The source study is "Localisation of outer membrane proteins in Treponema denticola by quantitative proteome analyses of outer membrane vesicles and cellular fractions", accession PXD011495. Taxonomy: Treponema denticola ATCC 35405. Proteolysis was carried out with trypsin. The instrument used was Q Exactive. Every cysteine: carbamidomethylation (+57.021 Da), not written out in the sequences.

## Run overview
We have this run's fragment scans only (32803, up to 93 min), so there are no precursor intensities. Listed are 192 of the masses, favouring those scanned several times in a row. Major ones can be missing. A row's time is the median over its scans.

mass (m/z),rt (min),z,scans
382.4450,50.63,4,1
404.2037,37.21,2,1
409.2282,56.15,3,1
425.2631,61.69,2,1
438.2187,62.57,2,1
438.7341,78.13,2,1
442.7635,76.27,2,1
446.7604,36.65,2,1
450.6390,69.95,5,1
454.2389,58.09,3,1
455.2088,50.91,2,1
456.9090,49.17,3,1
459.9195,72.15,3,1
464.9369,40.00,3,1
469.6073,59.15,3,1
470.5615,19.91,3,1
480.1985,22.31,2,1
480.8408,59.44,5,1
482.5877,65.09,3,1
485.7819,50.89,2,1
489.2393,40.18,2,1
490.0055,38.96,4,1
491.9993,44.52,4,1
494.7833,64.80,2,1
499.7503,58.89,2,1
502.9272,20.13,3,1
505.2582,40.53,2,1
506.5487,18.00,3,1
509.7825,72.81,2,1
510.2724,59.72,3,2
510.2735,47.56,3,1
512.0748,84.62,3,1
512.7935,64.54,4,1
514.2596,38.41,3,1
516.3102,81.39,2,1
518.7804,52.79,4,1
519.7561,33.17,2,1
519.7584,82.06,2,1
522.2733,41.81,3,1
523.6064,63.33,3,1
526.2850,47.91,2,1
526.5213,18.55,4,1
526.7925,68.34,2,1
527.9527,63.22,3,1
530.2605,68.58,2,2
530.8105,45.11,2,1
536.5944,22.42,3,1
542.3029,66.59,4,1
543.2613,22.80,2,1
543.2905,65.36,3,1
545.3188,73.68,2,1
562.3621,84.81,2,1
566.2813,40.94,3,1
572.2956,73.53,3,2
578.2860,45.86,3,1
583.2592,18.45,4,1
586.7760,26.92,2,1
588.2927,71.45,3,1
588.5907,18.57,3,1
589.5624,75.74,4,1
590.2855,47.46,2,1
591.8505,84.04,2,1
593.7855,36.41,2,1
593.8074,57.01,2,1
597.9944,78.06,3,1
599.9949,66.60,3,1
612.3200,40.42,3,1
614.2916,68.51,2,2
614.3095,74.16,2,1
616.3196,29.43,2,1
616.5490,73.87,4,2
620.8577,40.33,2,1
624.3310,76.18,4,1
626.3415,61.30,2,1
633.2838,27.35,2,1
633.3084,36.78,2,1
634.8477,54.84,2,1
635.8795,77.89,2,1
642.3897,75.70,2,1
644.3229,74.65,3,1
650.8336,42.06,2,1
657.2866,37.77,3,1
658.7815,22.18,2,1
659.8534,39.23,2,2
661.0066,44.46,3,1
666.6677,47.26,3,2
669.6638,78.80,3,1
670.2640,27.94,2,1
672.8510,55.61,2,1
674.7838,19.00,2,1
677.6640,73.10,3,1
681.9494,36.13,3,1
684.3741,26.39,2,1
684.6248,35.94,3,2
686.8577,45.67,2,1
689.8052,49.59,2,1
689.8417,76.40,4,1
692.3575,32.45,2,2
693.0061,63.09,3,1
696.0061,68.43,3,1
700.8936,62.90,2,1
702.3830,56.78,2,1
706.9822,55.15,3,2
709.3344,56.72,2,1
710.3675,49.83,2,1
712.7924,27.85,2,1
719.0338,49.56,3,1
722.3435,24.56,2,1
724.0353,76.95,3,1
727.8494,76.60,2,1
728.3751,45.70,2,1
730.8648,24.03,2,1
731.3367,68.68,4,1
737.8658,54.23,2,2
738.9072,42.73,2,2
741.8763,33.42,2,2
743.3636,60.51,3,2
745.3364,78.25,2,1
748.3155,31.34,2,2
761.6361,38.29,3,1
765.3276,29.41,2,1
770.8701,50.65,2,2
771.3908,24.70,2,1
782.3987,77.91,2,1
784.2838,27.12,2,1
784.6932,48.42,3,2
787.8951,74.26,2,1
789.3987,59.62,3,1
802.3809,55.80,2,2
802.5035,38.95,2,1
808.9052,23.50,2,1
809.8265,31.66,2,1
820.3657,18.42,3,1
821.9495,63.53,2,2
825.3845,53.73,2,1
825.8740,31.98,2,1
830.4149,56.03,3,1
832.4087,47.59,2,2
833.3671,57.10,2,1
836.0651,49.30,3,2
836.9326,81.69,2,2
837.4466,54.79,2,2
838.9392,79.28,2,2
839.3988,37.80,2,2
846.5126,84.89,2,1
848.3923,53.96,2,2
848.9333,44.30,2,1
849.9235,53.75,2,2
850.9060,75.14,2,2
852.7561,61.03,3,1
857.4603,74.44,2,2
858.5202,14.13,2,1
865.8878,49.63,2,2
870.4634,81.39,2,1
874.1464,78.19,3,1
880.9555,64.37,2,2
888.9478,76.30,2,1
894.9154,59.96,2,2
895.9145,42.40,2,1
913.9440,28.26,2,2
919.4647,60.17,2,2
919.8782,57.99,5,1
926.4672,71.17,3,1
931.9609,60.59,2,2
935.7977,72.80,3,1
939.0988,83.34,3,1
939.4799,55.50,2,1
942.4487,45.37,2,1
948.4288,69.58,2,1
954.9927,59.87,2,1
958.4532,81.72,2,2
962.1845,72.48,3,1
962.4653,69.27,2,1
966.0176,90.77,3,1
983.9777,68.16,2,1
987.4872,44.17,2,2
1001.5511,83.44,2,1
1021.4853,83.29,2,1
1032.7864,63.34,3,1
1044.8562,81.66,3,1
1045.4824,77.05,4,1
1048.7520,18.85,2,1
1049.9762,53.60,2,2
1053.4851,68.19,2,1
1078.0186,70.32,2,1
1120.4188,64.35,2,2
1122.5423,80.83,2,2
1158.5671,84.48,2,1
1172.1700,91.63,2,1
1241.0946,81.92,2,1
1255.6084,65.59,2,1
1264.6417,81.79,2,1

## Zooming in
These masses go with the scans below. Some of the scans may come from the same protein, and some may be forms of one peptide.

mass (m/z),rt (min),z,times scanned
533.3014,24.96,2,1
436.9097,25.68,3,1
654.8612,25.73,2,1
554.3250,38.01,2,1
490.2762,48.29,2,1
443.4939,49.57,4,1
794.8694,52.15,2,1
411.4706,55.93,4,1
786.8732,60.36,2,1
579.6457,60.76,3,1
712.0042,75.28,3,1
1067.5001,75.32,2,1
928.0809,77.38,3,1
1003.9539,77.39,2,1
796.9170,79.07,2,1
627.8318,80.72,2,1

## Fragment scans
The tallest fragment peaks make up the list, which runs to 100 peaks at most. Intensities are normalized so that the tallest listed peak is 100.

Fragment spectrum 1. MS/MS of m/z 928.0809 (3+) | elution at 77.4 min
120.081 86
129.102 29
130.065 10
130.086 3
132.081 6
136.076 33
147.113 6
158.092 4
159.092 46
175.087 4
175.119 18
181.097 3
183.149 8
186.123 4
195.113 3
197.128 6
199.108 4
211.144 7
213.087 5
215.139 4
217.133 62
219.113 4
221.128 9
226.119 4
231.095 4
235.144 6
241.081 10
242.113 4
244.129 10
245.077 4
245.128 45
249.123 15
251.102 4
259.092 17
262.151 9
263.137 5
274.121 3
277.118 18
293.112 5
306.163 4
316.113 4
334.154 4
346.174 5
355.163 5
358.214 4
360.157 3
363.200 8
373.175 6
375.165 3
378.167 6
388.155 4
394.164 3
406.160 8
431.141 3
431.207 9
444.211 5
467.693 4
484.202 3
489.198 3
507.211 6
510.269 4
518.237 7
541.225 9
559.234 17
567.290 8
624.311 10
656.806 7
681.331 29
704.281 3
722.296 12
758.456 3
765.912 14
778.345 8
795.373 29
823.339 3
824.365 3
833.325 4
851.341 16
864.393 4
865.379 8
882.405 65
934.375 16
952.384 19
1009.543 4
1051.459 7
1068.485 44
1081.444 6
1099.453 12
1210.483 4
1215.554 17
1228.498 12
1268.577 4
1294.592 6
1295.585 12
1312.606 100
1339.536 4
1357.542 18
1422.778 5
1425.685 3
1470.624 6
First choice: KDEADYETFEEIPFWSNGGGFTSR - 99%
Fragment annotation: 175.12 y1; 262.15 y2; 363.20 y3; 510.27 y4; 567.29 y5; 624.31 y6; 681.33 y7; 795.37 y8; 882.41 y9; 1068.49 y10; 1215.55 y11; 1312.61 y12; 656.81 y12++; 1425.69 y13; 244.13 b2; 373.18 b3; 444.21 b4; 559.23 b5; 722.30 b6; 851.34 b7; 952.38 b8; 1099.45 b9; 1228.50 b10; 1357.54 b11; 1470.62 b12; 1051.46 b17++; 158.09 y1-NH3; 346.17 y3-NH3; 778.35 y8-NH3; 864.39 y9-H2O; 865.38 y9-NH3; 1294.59 y12-H2O; 1295.59 y12-NH3; 226.12 b2-H2O; 355.16 b3-H2O; 541.23 b5-H2O; 704.28 b6-H2O; 833.33 b7-H2O; 934.38 b8-H2O; 467.69 b8-H2O++; 1081.44 b9-H2O; 1210.48 b10-H2O; 1339.54 b11-H2O; 183.15 internal IP-CO; 211.14 internal IP; 217.13 internal PF-CO; 221.13 internal TF-CO; 241.08 internal EE-H2O; 245.08 internal DE; 245.13 internal PF; 249.12 internal TF; 259.09 internal EE; 277.12 internal FE; 293.11 internal YE; 306.16 internal FW-CO; 316.11 internal DEA; 334.15 internal FW; 358.21 internal IPF; 360.16 internal ETF-H2O; 378.17 internal ETF; 406.16 internal FEE; 431.14 internal DEAD; 431.21 internal PFW; 507.21 internal ETFE; 518.24 internal PFWS; 120.08 Imm-F; 136.08 Imm-Y; 159.09 Imm-W

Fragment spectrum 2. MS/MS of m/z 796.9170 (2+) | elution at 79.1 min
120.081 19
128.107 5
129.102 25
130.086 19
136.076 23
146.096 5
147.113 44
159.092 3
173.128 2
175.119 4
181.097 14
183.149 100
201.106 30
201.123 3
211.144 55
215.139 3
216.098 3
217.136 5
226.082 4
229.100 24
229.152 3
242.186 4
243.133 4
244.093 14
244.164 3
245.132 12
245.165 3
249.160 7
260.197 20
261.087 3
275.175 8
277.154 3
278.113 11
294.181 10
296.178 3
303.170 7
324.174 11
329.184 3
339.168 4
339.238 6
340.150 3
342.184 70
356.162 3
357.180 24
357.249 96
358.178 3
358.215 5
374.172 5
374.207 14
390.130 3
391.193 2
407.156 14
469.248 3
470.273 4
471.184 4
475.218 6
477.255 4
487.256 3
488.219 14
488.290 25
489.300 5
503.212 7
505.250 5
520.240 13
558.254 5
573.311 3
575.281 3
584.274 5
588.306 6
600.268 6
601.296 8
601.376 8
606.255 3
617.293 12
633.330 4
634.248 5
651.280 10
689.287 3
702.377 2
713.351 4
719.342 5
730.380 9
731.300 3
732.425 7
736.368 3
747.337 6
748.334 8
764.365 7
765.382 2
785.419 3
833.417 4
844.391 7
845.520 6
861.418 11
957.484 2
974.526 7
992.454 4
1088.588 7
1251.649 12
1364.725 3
First choice: MPIYNELMLMPLK - 99%
Fragment annotation: 147.11 y1; 260.20 y2; 357.25 y3; 488.29 y4; 601.38 y5; 1088.59 y9; 1251.65 y10; 1364.73 y11; 229.10 b2; 342.18 b3; 505.25 b4; 748.33 b6; 861.42 b7; 992.45 b8; 129.10 y1-H2O; 130.09 y1-NH3; 242.19 y2-H2O; 339.24 y3-H2O; 324.17 b3-H2O; 731.30 b6-NH3; 844.39 b7-NH3; 201.11 a2; 477.26 a4; 833.42 a7; 183.15 internal PI-CO; 211.14 internal PI; 215.14 internal EL-CO; 216.10 internal NE-CO; 217.14 internal LM-CO; 226.08 internal NE-H2O; 243.13 internal EL; 244.09 internal NE; 245.13 internal LM; 249.16 internal IY-CO; 277.15 internal IY; 278.11 internal YN; 356.16 internal ELM-H2O; 358.22 internal LML; 374.17 internal ELM; 374.21 internal PIY; 407.16 internal YNE; 487.26 internal ELML; 488.22 internal NELM; 520.24 internal IYNE; 617.29 internal PIYNE; 730.38 internal PIYNEL; 136.08 Imm-Y

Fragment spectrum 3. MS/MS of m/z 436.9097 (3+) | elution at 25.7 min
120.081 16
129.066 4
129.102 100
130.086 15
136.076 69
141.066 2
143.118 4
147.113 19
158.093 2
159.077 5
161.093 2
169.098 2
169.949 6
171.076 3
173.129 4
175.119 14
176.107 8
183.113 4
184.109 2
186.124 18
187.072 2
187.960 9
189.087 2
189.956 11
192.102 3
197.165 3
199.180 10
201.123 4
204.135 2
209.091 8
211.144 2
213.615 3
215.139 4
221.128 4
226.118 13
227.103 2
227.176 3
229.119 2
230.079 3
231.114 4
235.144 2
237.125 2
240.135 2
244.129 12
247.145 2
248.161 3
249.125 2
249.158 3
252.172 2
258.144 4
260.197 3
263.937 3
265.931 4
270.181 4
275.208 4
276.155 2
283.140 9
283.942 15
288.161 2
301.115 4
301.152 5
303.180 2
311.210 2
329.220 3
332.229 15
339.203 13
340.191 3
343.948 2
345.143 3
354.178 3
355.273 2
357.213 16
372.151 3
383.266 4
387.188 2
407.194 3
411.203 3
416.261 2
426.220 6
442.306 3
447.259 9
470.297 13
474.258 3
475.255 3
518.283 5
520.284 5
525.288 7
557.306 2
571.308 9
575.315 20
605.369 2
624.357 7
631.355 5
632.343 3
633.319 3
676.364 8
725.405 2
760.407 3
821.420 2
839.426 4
First choice: DKIIYTGADGKK - 99%
Fragment annotation: 147.11 y1; 275.21 y2; 332.23 y3; 447.26 y4; 575.32 y6; 288.16 y6++; 676.36 y7; 839.43 y8; 244.13 b2; 357.21 b3; 470.30 b4; 129.10 y1-H2O; 130.09 y1-NH3; 557.31 y6-H2O; 821.42 y8-H2O; 226.12 b2-H2O; 227.10 b2-NH3; 339.20 b3-H2O; 329.22 a3; 301.12 internal GADG; 301.15 internal DGK; 345.14 internal TGAD; 355.27 internal KII; 136.08 Imm-Y

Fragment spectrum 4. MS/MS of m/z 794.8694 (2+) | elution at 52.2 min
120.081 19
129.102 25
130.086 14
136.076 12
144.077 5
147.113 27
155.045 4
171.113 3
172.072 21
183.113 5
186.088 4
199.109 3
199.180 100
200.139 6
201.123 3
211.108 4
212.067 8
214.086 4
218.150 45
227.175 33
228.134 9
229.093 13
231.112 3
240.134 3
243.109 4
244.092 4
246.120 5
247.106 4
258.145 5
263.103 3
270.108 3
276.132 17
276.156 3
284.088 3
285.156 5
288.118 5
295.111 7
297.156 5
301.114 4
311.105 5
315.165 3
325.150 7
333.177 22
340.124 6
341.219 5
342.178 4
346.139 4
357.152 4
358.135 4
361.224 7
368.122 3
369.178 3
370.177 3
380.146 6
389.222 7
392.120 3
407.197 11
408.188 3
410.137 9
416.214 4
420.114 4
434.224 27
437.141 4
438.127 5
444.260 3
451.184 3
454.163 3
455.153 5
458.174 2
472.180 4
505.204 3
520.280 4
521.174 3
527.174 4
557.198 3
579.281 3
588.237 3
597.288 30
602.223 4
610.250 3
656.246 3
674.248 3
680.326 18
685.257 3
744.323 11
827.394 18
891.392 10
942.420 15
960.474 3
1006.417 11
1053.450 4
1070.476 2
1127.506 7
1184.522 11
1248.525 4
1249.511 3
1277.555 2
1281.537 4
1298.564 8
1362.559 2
First choice: LLNGGQDFM[+15.9949]YTDAK - 99%
Fragment annotation: 147.11 y1; 218.15 y2; 333.18 y3; 434.22 y4; 597.29 y5; 744.32 y6; 891.39 y7; 1006.42 y8; 1248.53 y11; 1362.56 y12; 227.18 b2; 341.22 b3; 129.10 y1-H2O; 130.09 y1-NH3; 200.14 y2-H2O; 201.12 y2-NH3; 315.17 y3-H2O; 416.21 y4-H2O; 579.28 y5-H2O; 680.33 y6-CH4SO; 827.39 y7-CH4SO; 942.42 y8-CH4SO; 1070.48 y9-CH4SO; 1127.51 y10-CH4SO; 1184.52 y11-CH4SO; 1298.56 y12-CH4SO; 199.18 a2; 144.08 internal NG-CO; 172.07 internal NG; 186.09 internal GQ; 228.13 internal LN; 229.09 internal NGG; 243.11 internal GGQ; 244.09 internal QD; 263.10 internal DF; 270.11 internal TDA-H2O; 285.16 internal LNG; 288.12 internal TDA; 295.11 internal FM[+15.9949]; 301.11 internal GQD; 311.11 internal M[+15.9949]Y; 342.18 internal LNGG; 357.15 internal NGGQ; 358.14 internal GGQD; 380.15 internal YTD; 410.14 internal DFM[+15.9949]; 451.18 internal YTDA; 458.17 internal FM[+15.9949]Y; 120.08 Imm-F; 136.08 Imm-Y

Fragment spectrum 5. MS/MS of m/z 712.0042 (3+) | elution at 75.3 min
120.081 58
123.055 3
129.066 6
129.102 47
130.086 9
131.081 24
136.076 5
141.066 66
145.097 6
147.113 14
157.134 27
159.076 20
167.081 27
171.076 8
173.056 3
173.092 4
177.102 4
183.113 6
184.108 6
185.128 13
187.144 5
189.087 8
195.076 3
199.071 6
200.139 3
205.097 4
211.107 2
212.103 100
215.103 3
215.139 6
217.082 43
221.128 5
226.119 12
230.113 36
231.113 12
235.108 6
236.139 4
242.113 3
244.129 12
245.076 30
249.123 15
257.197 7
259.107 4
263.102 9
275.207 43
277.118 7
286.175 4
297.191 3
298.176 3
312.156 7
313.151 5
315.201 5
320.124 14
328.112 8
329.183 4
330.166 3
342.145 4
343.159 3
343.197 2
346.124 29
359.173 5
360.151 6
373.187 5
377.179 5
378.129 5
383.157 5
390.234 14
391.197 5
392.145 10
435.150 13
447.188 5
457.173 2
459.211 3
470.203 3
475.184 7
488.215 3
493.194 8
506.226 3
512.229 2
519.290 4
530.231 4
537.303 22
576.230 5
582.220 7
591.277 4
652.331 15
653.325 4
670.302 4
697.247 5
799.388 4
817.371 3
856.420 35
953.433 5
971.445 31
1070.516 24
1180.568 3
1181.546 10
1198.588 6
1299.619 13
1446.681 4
First choice: GTALTDEFTQVDGFDFDKK - 99%
Fragment annotation: 147.11 y1; 275.21 y2; 390.23 y3; 537.30 y4; 652.33 y5; 856.42 y7; 971.45 y8; 1070.52 y9; 1299.62 y11; 1446.68 y12; 159.08 b2; 230.11 b3; 343.20 b4; 129.10 y1-H2O; 130.09 y1-NH3; 257.20 y2-H2O; 519.29 y4-H2O; 391.20 y6-H2O++; 953.43 y8-H2O; 1180.57 y10-H2O; 1181.55 y10-NH3; 591.28 y10-NH3++; 141.07 b2-H2O; 212.10 b3-H2O; 670.30 b7-H2O; 817.37 b8-H2O; 131.08 a2; 315.20 a4; 145.10 internal TA-CO; 157.13 internal AL-CO; 173.06 internal DG; 173.09 internal TA; 177.10 internal GF-CO; 185.13 internal AL; 187.14 internal LT-CO; 189.09 internal TD-CO; 199.07 internal TD-H2O; 205.10 internal GF; 215.10 internal VD; 215.14 internal LT; 217.08 internal TD; 221.13 internal FT-CO; 231.11 internal FT-H2O; 235.11 internal FD-CO; 244.13 internal DK; 245.08 internal DE; 249.12 internal FT; 259.11 internal EF-H2O; 263.10 internal FD; 277.12 internal EF; 286.18 internal TAL; 312.16 internal LTD-H2O; 320.12 internal DGF; 328.11 internal TDE-H2O; 329.18 internal TQV; 330.17 internal LTD; 343.16 internal QVD; 346.12 internal TDE; 359.17 internal FTQ-H2O; 377.18 internal FTQ; 378.13 internal DFD; 392.15 internal DEF; 435.15 internal DGFD; 459.21 internal LTDE; 493.19 internal TDEF; 506.23 internal EFTQ; 120.08 Imm-F

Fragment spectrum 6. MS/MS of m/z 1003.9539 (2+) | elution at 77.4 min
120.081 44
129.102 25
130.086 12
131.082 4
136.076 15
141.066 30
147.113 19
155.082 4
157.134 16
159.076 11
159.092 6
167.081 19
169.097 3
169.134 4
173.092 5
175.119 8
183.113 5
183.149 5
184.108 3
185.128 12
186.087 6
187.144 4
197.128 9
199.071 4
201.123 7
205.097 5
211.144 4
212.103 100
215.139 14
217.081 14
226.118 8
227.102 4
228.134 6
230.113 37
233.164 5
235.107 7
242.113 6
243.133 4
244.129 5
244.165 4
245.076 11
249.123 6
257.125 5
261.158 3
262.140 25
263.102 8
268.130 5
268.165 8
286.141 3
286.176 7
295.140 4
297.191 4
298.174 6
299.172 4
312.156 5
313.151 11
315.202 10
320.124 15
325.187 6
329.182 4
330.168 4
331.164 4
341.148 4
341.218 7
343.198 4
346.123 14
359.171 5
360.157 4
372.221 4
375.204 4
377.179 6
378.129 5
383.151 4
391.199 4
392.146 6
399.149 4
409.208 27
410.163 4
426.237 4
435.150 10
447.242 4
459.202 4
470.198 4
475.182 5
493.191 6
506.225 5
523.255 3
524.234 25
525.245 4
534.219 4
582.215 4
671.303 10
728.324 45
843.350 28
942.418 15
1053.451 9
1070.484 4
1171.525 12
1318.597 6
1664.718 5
First choice: GTALTDEFTQVDGFDFDK via the M+1 peak - 99%
Fragment annotation: 147.11 y1; 262.14 y2; 409.21 y3; 524.23 y4; 671.30 y5; 728.32 y6; 843.35 y7; 942.42 y8; 1070.48 y9; 1171.53 y10; 1318.60 y11; 159.08 b2; 230.11 b3; 343.20 b4; 129.10 y1-H2O; 130.09 y1-NH3; 244.13 y2-H2O; 391.20 y3-H2O; 506.23 y4-H2O; 1053.45 y9-NH3; 141.07 b2-H2O; 212.10 b3-H2O; 325.19 b4-H2O; 426.24 b5-H2O; 131.08 a2; 315.20 a4; 155.08 internal TA-H2O; 157.13 internal AL-CO; 173.09 internal TA; 185.13 internal AL; 187.14 internal LT-CO; 197.13 internal LT-H2O; 199.07 internal TD-H2O; 205.10 internal GF; 215.14 internal LT; 217.08 internal TD; 228.13 internal QV; 235.11 internal FD-CO; 245.08 internal DE; 249.12 internal FT; 263.10 internal FD; 268.17 internal TAL-H2O; 286.18 internal TAL; 312.16 internal LTD-H2O; 320.12 internal DGF; 329.18 internal TQV; 330.17 internal LTD; 346.12 internal TDE; 359.17 internal FTQ-H2O; 377.18 internal FTQ; 378.13 internal DFD; 392.15 internal DEF; 435.15 internal DGFD; 493.19 internal TDEF; 120.08 Imm-F

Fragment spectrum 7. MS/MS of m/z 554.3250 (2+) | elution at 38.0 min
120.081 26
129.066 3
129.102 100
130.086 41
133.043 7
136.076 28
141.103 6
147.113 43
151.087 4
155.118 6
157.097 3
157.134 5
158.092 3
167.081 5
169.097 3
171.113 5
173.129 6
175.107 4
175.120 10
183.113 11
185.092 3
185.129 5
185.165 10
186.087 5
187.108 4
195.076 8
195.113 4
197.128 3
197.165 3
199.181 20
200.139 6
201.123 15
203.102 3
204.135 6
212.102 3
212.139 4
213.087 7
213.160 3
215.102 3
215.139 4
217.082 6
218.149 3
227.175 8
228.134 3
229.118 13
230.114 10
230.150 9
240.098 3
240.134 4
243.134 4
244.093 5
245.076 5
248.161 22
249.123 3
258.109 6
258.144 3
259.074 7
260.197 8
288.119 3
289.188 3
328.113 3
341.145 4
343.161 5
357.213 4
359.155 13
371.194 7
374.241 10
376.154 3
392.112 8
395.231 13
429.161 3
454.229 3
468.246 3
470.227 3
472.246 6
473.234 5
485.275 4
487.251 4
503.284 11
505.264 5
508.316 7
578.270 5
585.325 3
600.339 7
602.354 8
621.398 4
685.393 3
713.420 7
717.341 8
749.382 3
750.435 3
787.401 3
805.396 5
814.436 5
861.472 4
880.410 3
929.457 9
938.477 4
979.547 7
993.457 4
First choice: KTQEILFTK - 99%
Fragment annotation: 147.11 y1; 248.16 y2; 395.23 y3; 508.32 y4; 621.40 y5; 750.44 y6; 979.55 y8; 230.15 b2; 487.25 b4; 600.34 b5; 713.42 b6; 357.21 b6++; 129.10 y1-H2O; 130.09 y1-NH3; 861.47 y7-NH3; 212.14 b2-H2O; 470.23 b4-NH3; 341.15 internal TQE-H2O; 359.16 internal TQE; 371.19 internal QEI; 503.28 internal EILF; 120.08 Imm-F

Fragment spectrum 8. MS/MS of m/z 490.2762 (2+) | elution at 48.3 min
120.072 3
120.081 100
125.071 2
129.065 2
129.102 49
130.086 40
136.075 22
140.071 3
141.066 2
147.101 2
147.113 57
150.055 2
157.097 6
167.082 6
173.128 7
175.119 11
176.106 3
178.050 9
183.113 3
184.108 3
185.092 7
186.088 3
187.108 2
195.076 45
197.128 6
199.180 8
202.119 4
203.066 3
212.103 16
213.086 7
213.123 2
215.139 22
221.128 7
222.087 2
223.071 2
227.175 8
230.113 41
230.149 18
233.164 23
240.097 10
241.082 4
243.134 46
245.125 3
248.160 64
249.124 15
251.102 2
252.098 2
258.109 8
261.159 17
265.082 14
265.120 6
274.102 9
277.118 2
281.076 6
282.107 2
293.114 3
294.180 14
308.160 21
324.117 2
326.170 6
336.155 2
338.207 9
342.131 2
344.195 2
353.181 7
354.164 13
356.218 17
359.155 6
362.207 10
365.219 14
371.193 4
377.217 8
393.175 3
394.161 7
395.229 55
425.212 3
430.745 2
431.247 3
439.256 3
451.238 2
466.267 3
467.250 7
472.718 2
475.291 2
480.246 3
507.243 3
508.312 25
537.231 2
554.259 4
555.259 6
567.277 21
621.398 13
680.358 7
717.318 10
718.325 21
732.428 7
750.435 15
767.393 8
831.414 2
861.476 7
Relative to scan 7, this peptide measures about 128.10 Da lighter. Recurring here: scan 7's y1, y2, y3, y4, y5 and y6. Shifted by that mass: scan 7's b4 to 359.16 (b3 here).
First choice: TQEILFTK - 98%
Fragment annotation: 147.11 y1; 248.16 y2; 395.23 y3; 508.31 y4; 621.40 y5; 750.44 y6; 230.11 b2; 359.16 b3; 129.10 y1-H2O; 130.09 y1-NH3; 230.15 y2-H2O; 377.22 y3-H2O; 732.43 y6-H2O; 861.48 y7-NH3; 430.75 y7-H2O++; 212.10 b2-H2O; 213.09 b2-NH3; 342.13 b3-NH3; 202.12 a2; 199.18 internal IL-CO; 215.14 internal EI-CO; 221.13 internal FT-CO; 227.18 internal IL; 233.16 internal LF-CO; 240.10 internal QE-H2O; 243.13 internal EI; 249.12 internal FT; 258.11 internal QE; 261.16 internal LF; 338.21 internal EIL-H2O; 344.20 internal LFT-H2O; 353.18 internal QEI-H2O; 356.22 internal EIL; 362.21 internal LFT; 371.19 internal QEI; 475.29 internal ILFT; 120.08 Imm-F; 431.25 y7-H2O++ M+1

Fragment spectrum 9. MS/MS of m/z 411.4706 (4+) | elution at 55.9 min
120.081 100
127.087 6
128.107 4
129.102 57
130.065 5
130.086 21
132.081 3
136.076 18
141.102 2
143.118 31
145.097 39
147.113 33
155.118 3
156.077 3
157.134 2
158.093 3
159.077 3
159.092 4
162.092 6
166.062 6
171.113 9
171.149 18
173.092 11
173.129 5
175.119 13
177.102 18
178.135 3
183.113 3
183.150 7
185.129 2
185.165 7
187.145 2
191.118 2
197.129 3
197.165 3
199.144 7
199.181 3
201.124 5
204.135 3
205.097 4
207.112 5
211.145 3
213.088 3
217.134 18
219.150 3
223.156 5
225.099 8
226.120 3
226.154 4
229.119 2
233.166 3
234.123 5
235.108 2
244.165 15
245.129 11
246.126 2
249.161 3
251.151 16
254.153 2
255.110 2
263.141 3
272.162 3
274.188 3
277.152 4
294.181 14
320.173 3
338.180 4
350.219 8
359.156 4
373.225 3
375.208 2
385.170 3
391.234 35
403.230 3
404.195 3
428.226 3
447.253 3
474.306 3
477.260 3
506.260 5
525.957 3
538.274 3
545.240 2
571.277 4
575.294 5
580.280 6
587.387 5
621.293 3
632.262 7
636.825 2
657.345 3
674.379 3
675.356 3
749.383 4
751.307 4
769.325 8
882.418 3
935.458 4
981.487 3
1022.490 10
First choice: TAVVLHSWKDDPFK - 99%
Fragment annotation: 147.11 y1; 294.18 y2; 391.23 y3; 506.26 y4; 621.29 y5; 749.38 y6; 935.46 y7; 1022.49 y8; 580.28 y9++; 636.83 y10++; 173.09 b2; 272.16 b3; 129.10 y1-H2O; 130.09 y1-NH3; 277.15 y2-NH3; 373.23 y3-H2O; 571.28 y9-H2O++; 254.15 b3-H2O; 145.10 a2; 244.17 a3; 143.12 internal AV-CO; 171.11 internal AV; 171.15 internal VV-CO; 199.14 internal VV; 213.09 internal DP; 217.13 internal PF-CO; 223.16 internal LH-CO; 225.10 internal HS; 245.13 internal PF; 251.15 internal LH; 320.17 internal LHS-H2O; 338.18 internal LHS; 350.22 internal VLH; 359.16 internal KDD; 545.24 internal WKDD; 120.08 Imm-F; 159.09 Imm-W

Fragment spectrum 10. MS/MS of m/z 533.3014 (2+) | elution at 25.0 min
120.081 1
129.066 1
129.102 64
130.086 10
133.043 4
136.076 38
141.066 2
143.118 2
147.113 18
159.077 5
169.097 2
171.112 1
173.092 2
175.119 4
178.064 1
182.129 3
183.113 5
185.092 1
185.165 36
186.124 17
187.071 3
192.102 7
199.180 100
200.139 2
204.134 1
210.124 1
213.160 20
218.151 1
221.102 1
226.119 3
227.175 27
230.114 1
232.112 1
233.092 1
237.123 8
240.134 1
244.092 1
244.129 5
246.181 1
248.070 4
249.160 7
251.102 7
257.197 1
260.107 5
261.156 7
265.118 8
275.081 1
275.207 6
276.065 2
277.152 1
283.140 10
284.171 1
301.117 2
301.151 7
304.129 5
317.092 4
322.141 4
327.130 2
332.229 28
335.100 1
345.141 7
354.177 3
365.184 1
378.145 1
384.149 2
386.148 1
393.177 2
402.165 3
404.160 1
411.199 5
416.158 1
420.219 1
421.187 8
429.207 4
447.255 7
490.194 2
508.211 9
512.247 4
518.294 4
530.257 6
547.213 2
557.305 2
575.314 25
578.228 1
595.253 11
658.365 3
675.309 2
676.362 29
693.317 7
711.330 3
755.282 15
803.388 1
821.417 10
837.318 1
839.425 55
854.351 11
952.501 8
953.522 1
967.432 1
Against scan 3, this peptide measures about 243.12 Da lighter. The peaks in common include scan 3's y1, y2, y3, y4, y6, y7 and y8. Moved by the same mass: scan 3's b4 to 227.18 (b2 here).
First choice: IIYTGADGKK - 99%
Fragment annotation: 147.11 y1; 275.21 y2; 332.23 y3; 447.26 y4; 518.29 y5; 575.31 y6; 676.36 y7; 839.43 y8; 420.22 y8++; 952.50 y9; 227.18 b2; 129.10 y1-H2O; 130.09 y1-NH3; 257.20 y2-H2O; 557.31 y6-H2O; 821.42 y8-H2O; 199.18 a2; 129.07 internal GA; 141.07 internal TG-H2O; 159.08 internal TG; 186.12 internal GK; 187.07 internal AD; 230.11 internal TGA; 237.12 internal YT-CO; 244.09 internal GAD; 249.16 internal IY-CO; 265.12 internal YT; 277.15 internal IY; 301.15 internal DGK; 304.13 internal YTG-H2O; 322.14 internal YTG; 345.14 internal TGAD; 393.18 internal YTGA; 136.08 Imm-Y
Looks chimeric with: VLVCSSCNK, 2+, precursor 533.75. Ions: 213.16 b2; 261.16 y2; 421.19 y3; 595.25 y5; 755.28 y6; 854.35 y7; 967.43 y8

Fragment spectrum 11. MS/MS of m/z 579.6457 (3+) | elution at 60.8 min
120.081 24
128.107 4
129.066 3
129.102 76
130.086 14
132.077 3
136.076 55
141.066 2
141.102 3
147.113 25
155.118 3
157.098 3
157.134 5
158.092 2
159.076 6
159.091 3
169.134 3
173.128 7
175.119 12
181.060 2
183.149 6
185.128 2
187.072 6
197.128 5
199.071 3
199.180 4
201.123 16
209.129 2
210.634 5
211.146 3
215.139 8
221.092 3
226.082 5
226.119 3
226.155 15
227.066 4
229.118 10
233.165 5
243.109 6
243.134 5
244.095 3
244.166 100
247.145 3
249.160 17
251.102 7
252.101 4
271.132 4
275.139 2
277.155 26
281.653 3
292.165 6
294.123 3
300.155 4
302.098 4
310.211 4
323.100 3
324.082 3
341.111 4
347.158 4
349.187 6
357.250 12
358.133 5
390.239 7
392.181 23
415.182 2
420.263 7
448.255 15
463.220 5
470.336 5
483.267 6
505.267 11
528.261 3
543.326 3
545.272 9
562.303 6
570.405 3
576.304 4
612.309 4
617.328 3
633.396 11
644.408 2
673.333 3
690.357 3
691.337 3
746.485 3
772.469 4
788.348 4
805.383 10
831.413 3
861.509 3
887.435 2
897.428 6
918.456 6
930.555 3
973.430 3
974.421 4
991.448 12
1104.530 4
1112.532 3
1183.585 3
First choice: KYGVNQDADIYLIPK - 99%
Fragment annotation: 147.11 y1; 244.17 y2; 357.25 y3; 470.34 y4; 633.40 y5; 746.49 y6; 861.51 y7; 292.17 b2; 349.19 b3; 448.26 b4; 562.30 b5; 281.65 b5++; 690.36 b6; 805.38 b7; 991.45 b9; 1104.53 b10; 129.10 y1-H2O; 130.09 y1-NH3; 226.16 y2-H2O; 275.14 b2-NH3; 545.27 b5-NH3; 673.33 b6-NH3; 973.43 b9-H2O; 974.42 b9-NH3; 420.26 a4; 300.16 internal ADI; 302.10 internal DAD; 358.13 internal NQD; 390.24 internal IYL; 392.18 internal DIY; 415.18 internal DADI; 463.22 internal ADIY; 505.27 internal DIYL; 136.08 Imm-Y

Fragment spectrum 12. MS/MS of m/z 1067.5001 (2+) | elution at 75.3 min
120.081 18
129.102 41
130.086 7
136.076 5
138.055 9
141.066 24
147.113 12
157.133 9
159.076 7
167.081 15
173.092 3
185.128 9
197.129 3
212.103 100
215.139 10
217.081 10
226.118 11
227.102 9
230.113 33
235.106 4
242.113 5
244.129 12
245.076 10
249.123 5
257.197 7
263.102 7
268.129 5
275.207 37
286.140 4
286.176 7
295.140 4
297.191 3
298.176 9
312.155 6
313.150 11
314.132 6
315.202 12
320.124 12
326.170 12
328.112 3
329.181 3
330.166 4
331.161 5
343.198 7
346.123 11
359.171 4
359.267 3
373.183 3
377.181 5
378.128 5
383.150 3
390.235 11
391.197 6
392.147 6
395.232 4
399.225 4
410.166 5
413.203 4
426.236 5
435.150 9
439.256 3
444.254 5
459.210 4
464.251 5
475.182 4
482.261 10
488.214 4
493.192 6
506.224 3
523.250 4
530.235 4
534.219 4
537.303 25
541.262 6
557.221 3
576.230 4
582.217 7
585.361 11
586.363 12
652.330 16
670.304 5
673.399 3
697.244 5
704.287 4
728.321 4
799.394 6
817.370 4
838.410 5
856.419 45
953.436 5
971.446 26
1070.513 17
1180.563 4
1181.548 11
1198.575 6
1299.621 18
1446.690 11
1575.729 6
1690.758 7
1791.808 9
The same neutral mass as scan 5, at another charge and at about the same time. Recurring here: scan 5's y3, y4, y5, y7, y8, y9, y11 and y12.
First choice: GTALTDEFTQVDGFDFDKK - 99%
Fragment annotation: 147.11 y1; 275.21 y2; 390.24 y3; 537.30 y4; 652.33 y5; 799.39 y6; 856.42 y7; 971.45 y8; 1070.51 y9; 1198.58 y10; 1299.62 y11; 1446.69 y12; 1575.73 y13; 1690.76 y14; 1791.81 y15; 159.08 b2; 230.11 b3; 343.20 b4; 129.10 y1-H2O; 130.09 y1-NH3; 257.20 y2-H2O; 838.41 y7-H2O; 953.44 y8-H2O; 1180.56 y10-H2O; 1181.55 y10-NH3; 141.07 b2-H2O; 212.10 b3-H2O; 426.24 b5-H2O; 541.26 b6-H2O; 670.30 b7-H2O; 817.37 b8-H2O; 315.20 a4; 157.13 internal AL-CO; 173.09 internal TA; 185.13 internal AL; 197.13 internal LT-H2O; 215.14 internal LT; 217.08 internal TD; 235.11 internal FD-CO; 244.13 internal DK; 245.08 internal DE; 249.12 internal FT; 263.10 internal FD; 286.18 internal TAL; 312.16 internal LTD-H2O; 320.12 internal DGF; 328.11 internal TDE-H2O; 329.18 internal TQV; 330.17 internal LTD; 346.12 internal TDE; 359.17 internal FTQ-H2O; 377.18 internal FTQ; 378.13 internal DFD; 391.20 internal FDK; 392.15 internal DEF; 435.15 internal DGFD; 459.21 internal LTDE; 493.19 internal TDEF; 506.22 internal EFTQ; 120.08 Imm-F

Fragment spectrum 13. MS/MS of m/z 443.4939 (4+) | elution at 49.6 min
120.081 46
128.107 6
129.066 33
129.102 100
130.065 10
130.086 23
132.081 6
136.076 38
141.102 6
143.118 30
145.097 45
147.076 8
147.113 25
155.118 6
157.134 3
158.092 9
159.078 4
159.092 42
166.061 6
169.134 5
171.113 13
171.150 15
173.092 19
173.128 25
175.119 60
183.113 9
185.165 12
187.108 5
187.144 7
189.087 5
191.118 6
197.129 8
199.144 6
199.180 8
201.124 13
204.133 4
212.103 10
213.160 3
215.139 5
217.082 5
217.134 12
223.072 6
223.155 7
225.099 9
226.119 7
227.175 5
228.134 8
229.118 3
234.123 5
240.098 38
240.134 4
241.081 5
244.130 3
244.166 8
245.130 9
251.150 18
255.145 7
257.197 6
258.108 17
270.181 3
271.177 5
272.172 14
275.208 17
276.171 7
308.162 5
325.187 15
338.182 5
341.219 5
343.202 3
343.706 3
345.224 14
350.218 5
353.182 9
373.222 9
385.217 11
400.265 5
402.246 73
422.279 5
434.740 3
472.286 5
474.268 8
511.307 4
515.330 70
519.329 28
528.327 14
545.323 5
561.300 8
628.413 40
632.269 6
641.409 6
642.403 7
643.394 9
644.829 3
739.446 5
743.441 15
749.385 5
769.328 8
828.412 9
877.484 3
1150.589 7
Relative to scan 9, the neutral mass is about 128.09 Da heavier. The peaks in common include scan 9's b2 and y1. Shifted by that mass: scan 9's y2 to 422.28 (y3 here), y3 to 519.33 (y4 here), y5 to 749.39 (y6 here), y6 to 877.48 (y7 here), y8 to 1150.59 (y9 here).
First choice: TAVVLHSWKDDPFKK - 99%
Fragment annotation: 147.11 y1; 275.21 y2; 422.28 y3; 519.33 y4; 749.39 y6; 877.48 y7; 1150.59 y9; 173.09 b2; 129.10 y1-H2O; 130.09 y1-NH3; 257.20 y2-H2O; 145.10 a2; 244.17 a3; 270.18 internal AVV; 338.18 internal LHS; 350.22 internal VLH; 373.22 internal PFK; 120.08 Imm-F; 159.09 Imm-W

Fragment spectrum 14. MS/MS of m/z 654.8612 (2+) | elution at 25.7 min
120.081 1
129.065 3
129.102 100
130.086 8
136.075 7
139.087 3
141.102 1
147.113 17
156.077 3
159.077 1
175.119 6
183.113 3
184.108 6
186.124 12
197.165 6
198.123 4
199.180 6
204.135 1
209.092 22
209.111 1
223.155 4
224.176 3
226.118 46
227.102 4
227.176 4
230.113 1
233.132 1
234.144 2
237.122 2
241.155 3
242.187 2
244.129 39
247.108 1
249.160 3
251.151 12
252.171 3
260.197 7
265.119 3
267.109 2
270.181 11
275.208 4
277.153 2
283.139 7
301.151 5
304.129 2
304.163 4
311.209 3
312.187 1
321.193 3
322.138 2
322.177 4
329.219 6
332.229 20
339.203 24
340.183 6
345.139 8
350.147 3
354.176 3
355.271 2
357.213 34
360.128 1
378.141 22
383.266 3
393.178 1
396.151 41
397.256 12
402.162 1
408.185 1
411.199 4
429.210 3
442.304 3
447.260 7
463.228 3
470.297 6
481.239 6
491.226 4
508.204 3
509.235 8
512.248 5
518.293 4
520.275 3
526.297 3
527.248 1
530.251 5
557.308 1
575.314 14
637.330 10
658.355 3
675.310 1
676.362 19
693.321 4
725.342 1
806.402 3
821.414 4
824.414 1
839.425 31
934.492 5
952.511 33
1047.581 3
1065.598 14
The same neutral mass as scan 3, in a different charge state and at about the same time. The peaks in common include scan 3's b4, y1, y2, y3, y4, y6, y7 and y8.
First choice: DKIIYTGADGKK - 99%
Fragment annotation: 147.11 y1; 275.21 y2; 332.23 y3; 447.26 y4; 518.29 y5; 575.31 y6; 676.36 y7; 839.43 y8; 952.51 y9; 1065.60 y10; 244.13 b2; 357.21 b3; 470.30 b4; 129.10 y1-H2O; 130.09 y1-NH3; 557.31 y6-H2O; 658.36 y7-H2O; 821.41 y8-H2O; 934.49 y9-H2O; 1047.58 y10-H2O; 226.12 b2-H2O; 227.10 b2-NH3; 339.20 b3-H2O; 340.18 b3-NH3; 329.22 a3; 442.30 a4; 129.07 internal GA; 159.08 internal TG; 186.12 internal GK; 199.18 internal II-CO; 227.18 internal II; 230.11 internal TGA; 237.12 internal YT-CO; 242.19 internal KI; 247.11 internal YT-H2O; 249.16 internal IY-CO; 265.12 internal YT; 277.15 internal IY; 301.15 internal DGK; 304.13 internal YTG-H2O; 322.14 internal YTG; 345.14 internal TGAD; 355.27 internal KII; 393.18 internal YTGA; 136.08 Imm-Y

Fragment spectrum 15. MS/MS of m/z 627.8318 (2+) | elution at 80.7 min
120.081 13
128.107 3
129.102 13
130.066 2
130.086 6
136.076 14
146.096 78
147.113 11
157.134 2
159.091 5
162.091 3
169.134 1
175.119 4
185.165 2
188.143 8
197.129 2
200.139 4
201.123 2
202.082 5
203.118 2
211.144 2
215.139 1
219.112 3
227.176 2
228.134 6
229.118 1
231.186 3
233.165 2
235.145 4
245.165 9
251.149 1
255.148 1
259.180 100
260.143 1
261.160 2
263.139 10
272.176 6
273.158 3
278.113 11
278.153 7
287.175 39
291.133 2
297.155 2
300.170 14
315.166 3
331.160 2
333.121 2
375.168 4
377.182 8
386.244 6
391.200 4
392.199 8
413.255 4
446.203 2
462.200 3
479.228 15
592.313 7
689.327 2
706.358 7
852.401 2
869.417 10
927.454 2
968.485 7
First choice: [+26.0157]-LFVYNLSNMK - 90%
Fragment annotation: 147.11 y1; 278.15 y2; 392.20 y3; 479.23 y4; 592.31 y5; 706.36 y6; 869.42 y7; 968.49 y8; 287.18 b2; 386.24 b3; 129.10 y1-H2O; 130.09 y1-NH3; 260.14 y2-H2O; 375.17 y3-NH3; 462.20 y4-NH3; 689.33 y6-NH3; 259.18 a2; 200.14 internal NL-CO; 201.12 internal LS; 202.08 internal SN; 228.13 internal NL; 235.15 internal VY-CO; 263.14 internal VY; 278.11 internal YN; 297.16 internal NLS-H2O; 315.17 internal NLS; 333.12 internal SNM; 377.18 internal VYN; 391.20 internal YNL; 120.08 Imm-F; 136.08 Imm-Y

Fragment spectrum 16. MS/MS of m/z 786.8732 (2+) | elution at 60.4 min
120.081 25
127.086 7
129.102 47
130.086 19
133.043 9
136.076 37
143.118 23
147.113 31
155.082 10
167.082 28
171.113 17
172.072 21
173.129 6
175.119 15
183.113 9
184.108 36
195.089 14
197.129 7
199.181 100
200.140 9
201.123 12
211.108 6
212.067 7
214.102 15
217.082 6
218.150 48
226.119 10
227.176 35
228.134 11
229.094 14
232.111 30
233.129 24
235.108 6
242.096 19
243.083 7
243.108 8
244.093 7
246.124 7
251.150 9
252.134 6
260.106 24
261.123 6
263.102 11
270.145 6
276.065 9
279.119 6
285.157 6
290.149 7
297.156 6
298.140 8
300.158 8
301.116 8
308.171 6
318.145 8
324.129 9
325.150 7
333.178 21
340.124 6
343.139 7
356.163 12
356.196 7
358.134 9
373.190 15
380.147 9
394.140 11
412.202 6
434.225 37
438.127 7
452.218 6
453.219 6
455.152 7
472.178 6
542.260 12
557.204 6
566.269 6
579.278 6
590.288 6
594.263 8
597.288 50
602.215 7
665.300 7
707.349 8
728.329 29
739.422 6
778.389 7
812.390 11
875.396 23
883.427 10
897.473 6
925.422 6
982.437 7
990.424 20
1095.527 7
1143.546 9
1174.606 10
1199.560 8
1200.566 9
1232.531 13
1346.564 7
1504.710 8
Compared with scan 4, this peptide measures about 15.99 Da lighter. Recurring here: scan 4's b2, y1, y2, y3, y4 and y5. Moved by the same mass: that scan's y6 to 728.33, y7 to 875.40, y8 to 990.42, y11 to 1232.53, y12 to 1346.56.
First choice: LLNGGQDFMYTDAK - 99%
Fragment annotation: 147.11 y1; 218.15 y2; 333.18 y3; 434.23 y4; 597.29 y5; 728.33 y6; 875.40 y7; 990.42 y8; 1232.53 y11; 1346.56 y12; 227.18 b2; 129.10 y1-H2O; 130.09 y1-NH3; 200.14 y2-H2O; 201.12 y2-NH3; 579.28 y5-H2O; 199.18 a2; 229.09 internal NGG; 243.11 internal GGQ; 285.16 internal LNG; 301.12 internal GQD; 358.13 internal GGQD; 380.15 internal YTD; 394.14 internal DFM; 557.20 internal DFMY; 120.08 Imm-F; 136.08 Imm-Y

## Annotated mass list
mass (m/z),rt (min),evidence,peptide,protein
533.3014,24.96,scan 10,IIYTGADGKK,Peptidase S9 prolyl oligopeptidase catalytic domain-containing protein (Q73RI8)
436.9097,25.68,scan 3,DKIIYTGADGKK,Peptidase S9 prolyl oligopeptidase catalytic domain-containing protein (Q73RI8)
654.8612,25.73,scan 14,DKIIYTGADGKK,Peptidase S9 prolyl oligopeptidase catalytic domain-containing protein (Q73RI8)
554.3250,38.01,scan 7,KTQEILFTK,Peptidase S9 prolyl oligopeptidase catalytic domain-containing protein (Q73RI8)
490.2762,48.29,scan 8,TQEILFTK,Peptidase S9 prolyl oligopeptidase catalytic domain-containing protein (Q73RI8)
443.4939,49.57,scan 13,TAVVLHSWKDDPFKK,Peptidase S9 prolyl oligopeptidase catalytic domain-containing protein (Q73RI8)
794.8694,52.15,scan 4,LLNGGQDFM[+15.9949]YTDAK,Peptidase S9 prolyl oligopeptidase catalytic domain-containing protein (Q73RI8)
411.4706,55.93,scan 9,TAVVLHSWKDDPFK,Peptidase S9 prolyl oligopeptidase catalytic domain-containing protein (Q73RI8)
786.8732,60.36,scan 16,LLNGGQDFMYTDAK,Peptidase S9 prolyl oligopeptidase catalytic domain-containing protein (Q73RI8)
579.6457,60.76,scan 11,KYGVNQDADIYLIPK,Peptidase S9 prolyl oligopeptidase catalytic domain-containing protein (Q73RI8)
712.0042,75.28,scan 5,GTALTDEFTQVDGFDFDKK,Peptidase S9 prolyl oligopeptidase catalytic domain-containing protein (Q73RI8)
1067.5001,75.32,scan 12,GTALTDEFTQVDGFDFDKK,Peptidase S9 prolyl oligopeptidase catalytic domain-containing protein (Q73RI8)
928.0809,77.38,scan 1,KDEADYETFEEIPFWSNGGGFTSR,Peptidase S9 prolyl oligopeptidase catalytic domain-containing protein (Q73RI8)
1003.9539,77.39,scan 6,GTALTDEFTQVDGFDFDK via the M+1 peak,Peptidase S9 prolyl oligopeptidase catalytic domain-containing protein (Q73RI8)
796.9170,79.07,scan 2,MPIYNELMLMPLK,Peptidase S9 prolyl oligopeptidase catalytic domain-containing protein (Q73RI8)
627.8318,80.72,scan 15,[+26.0157]-LFVYNLSNMK,Peptidase S9 prolyl oligopeptidase catalytic domain-containing protein (Q73RI8)

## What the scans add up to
- Scans 1, 2, 3, 4, 5, 6, 7, 8, 9, 10, 11, 12, 13, 14, 15 and 16: 13 peptides of Peptidase S9 prolyl oligopeptidase catalytic domain-containing protein (TDE_0100, Q73RI8). These scans cover residues 123-137, 148-171, 176-212, 219-231, 237-250 and 254-279 of its 656 residues.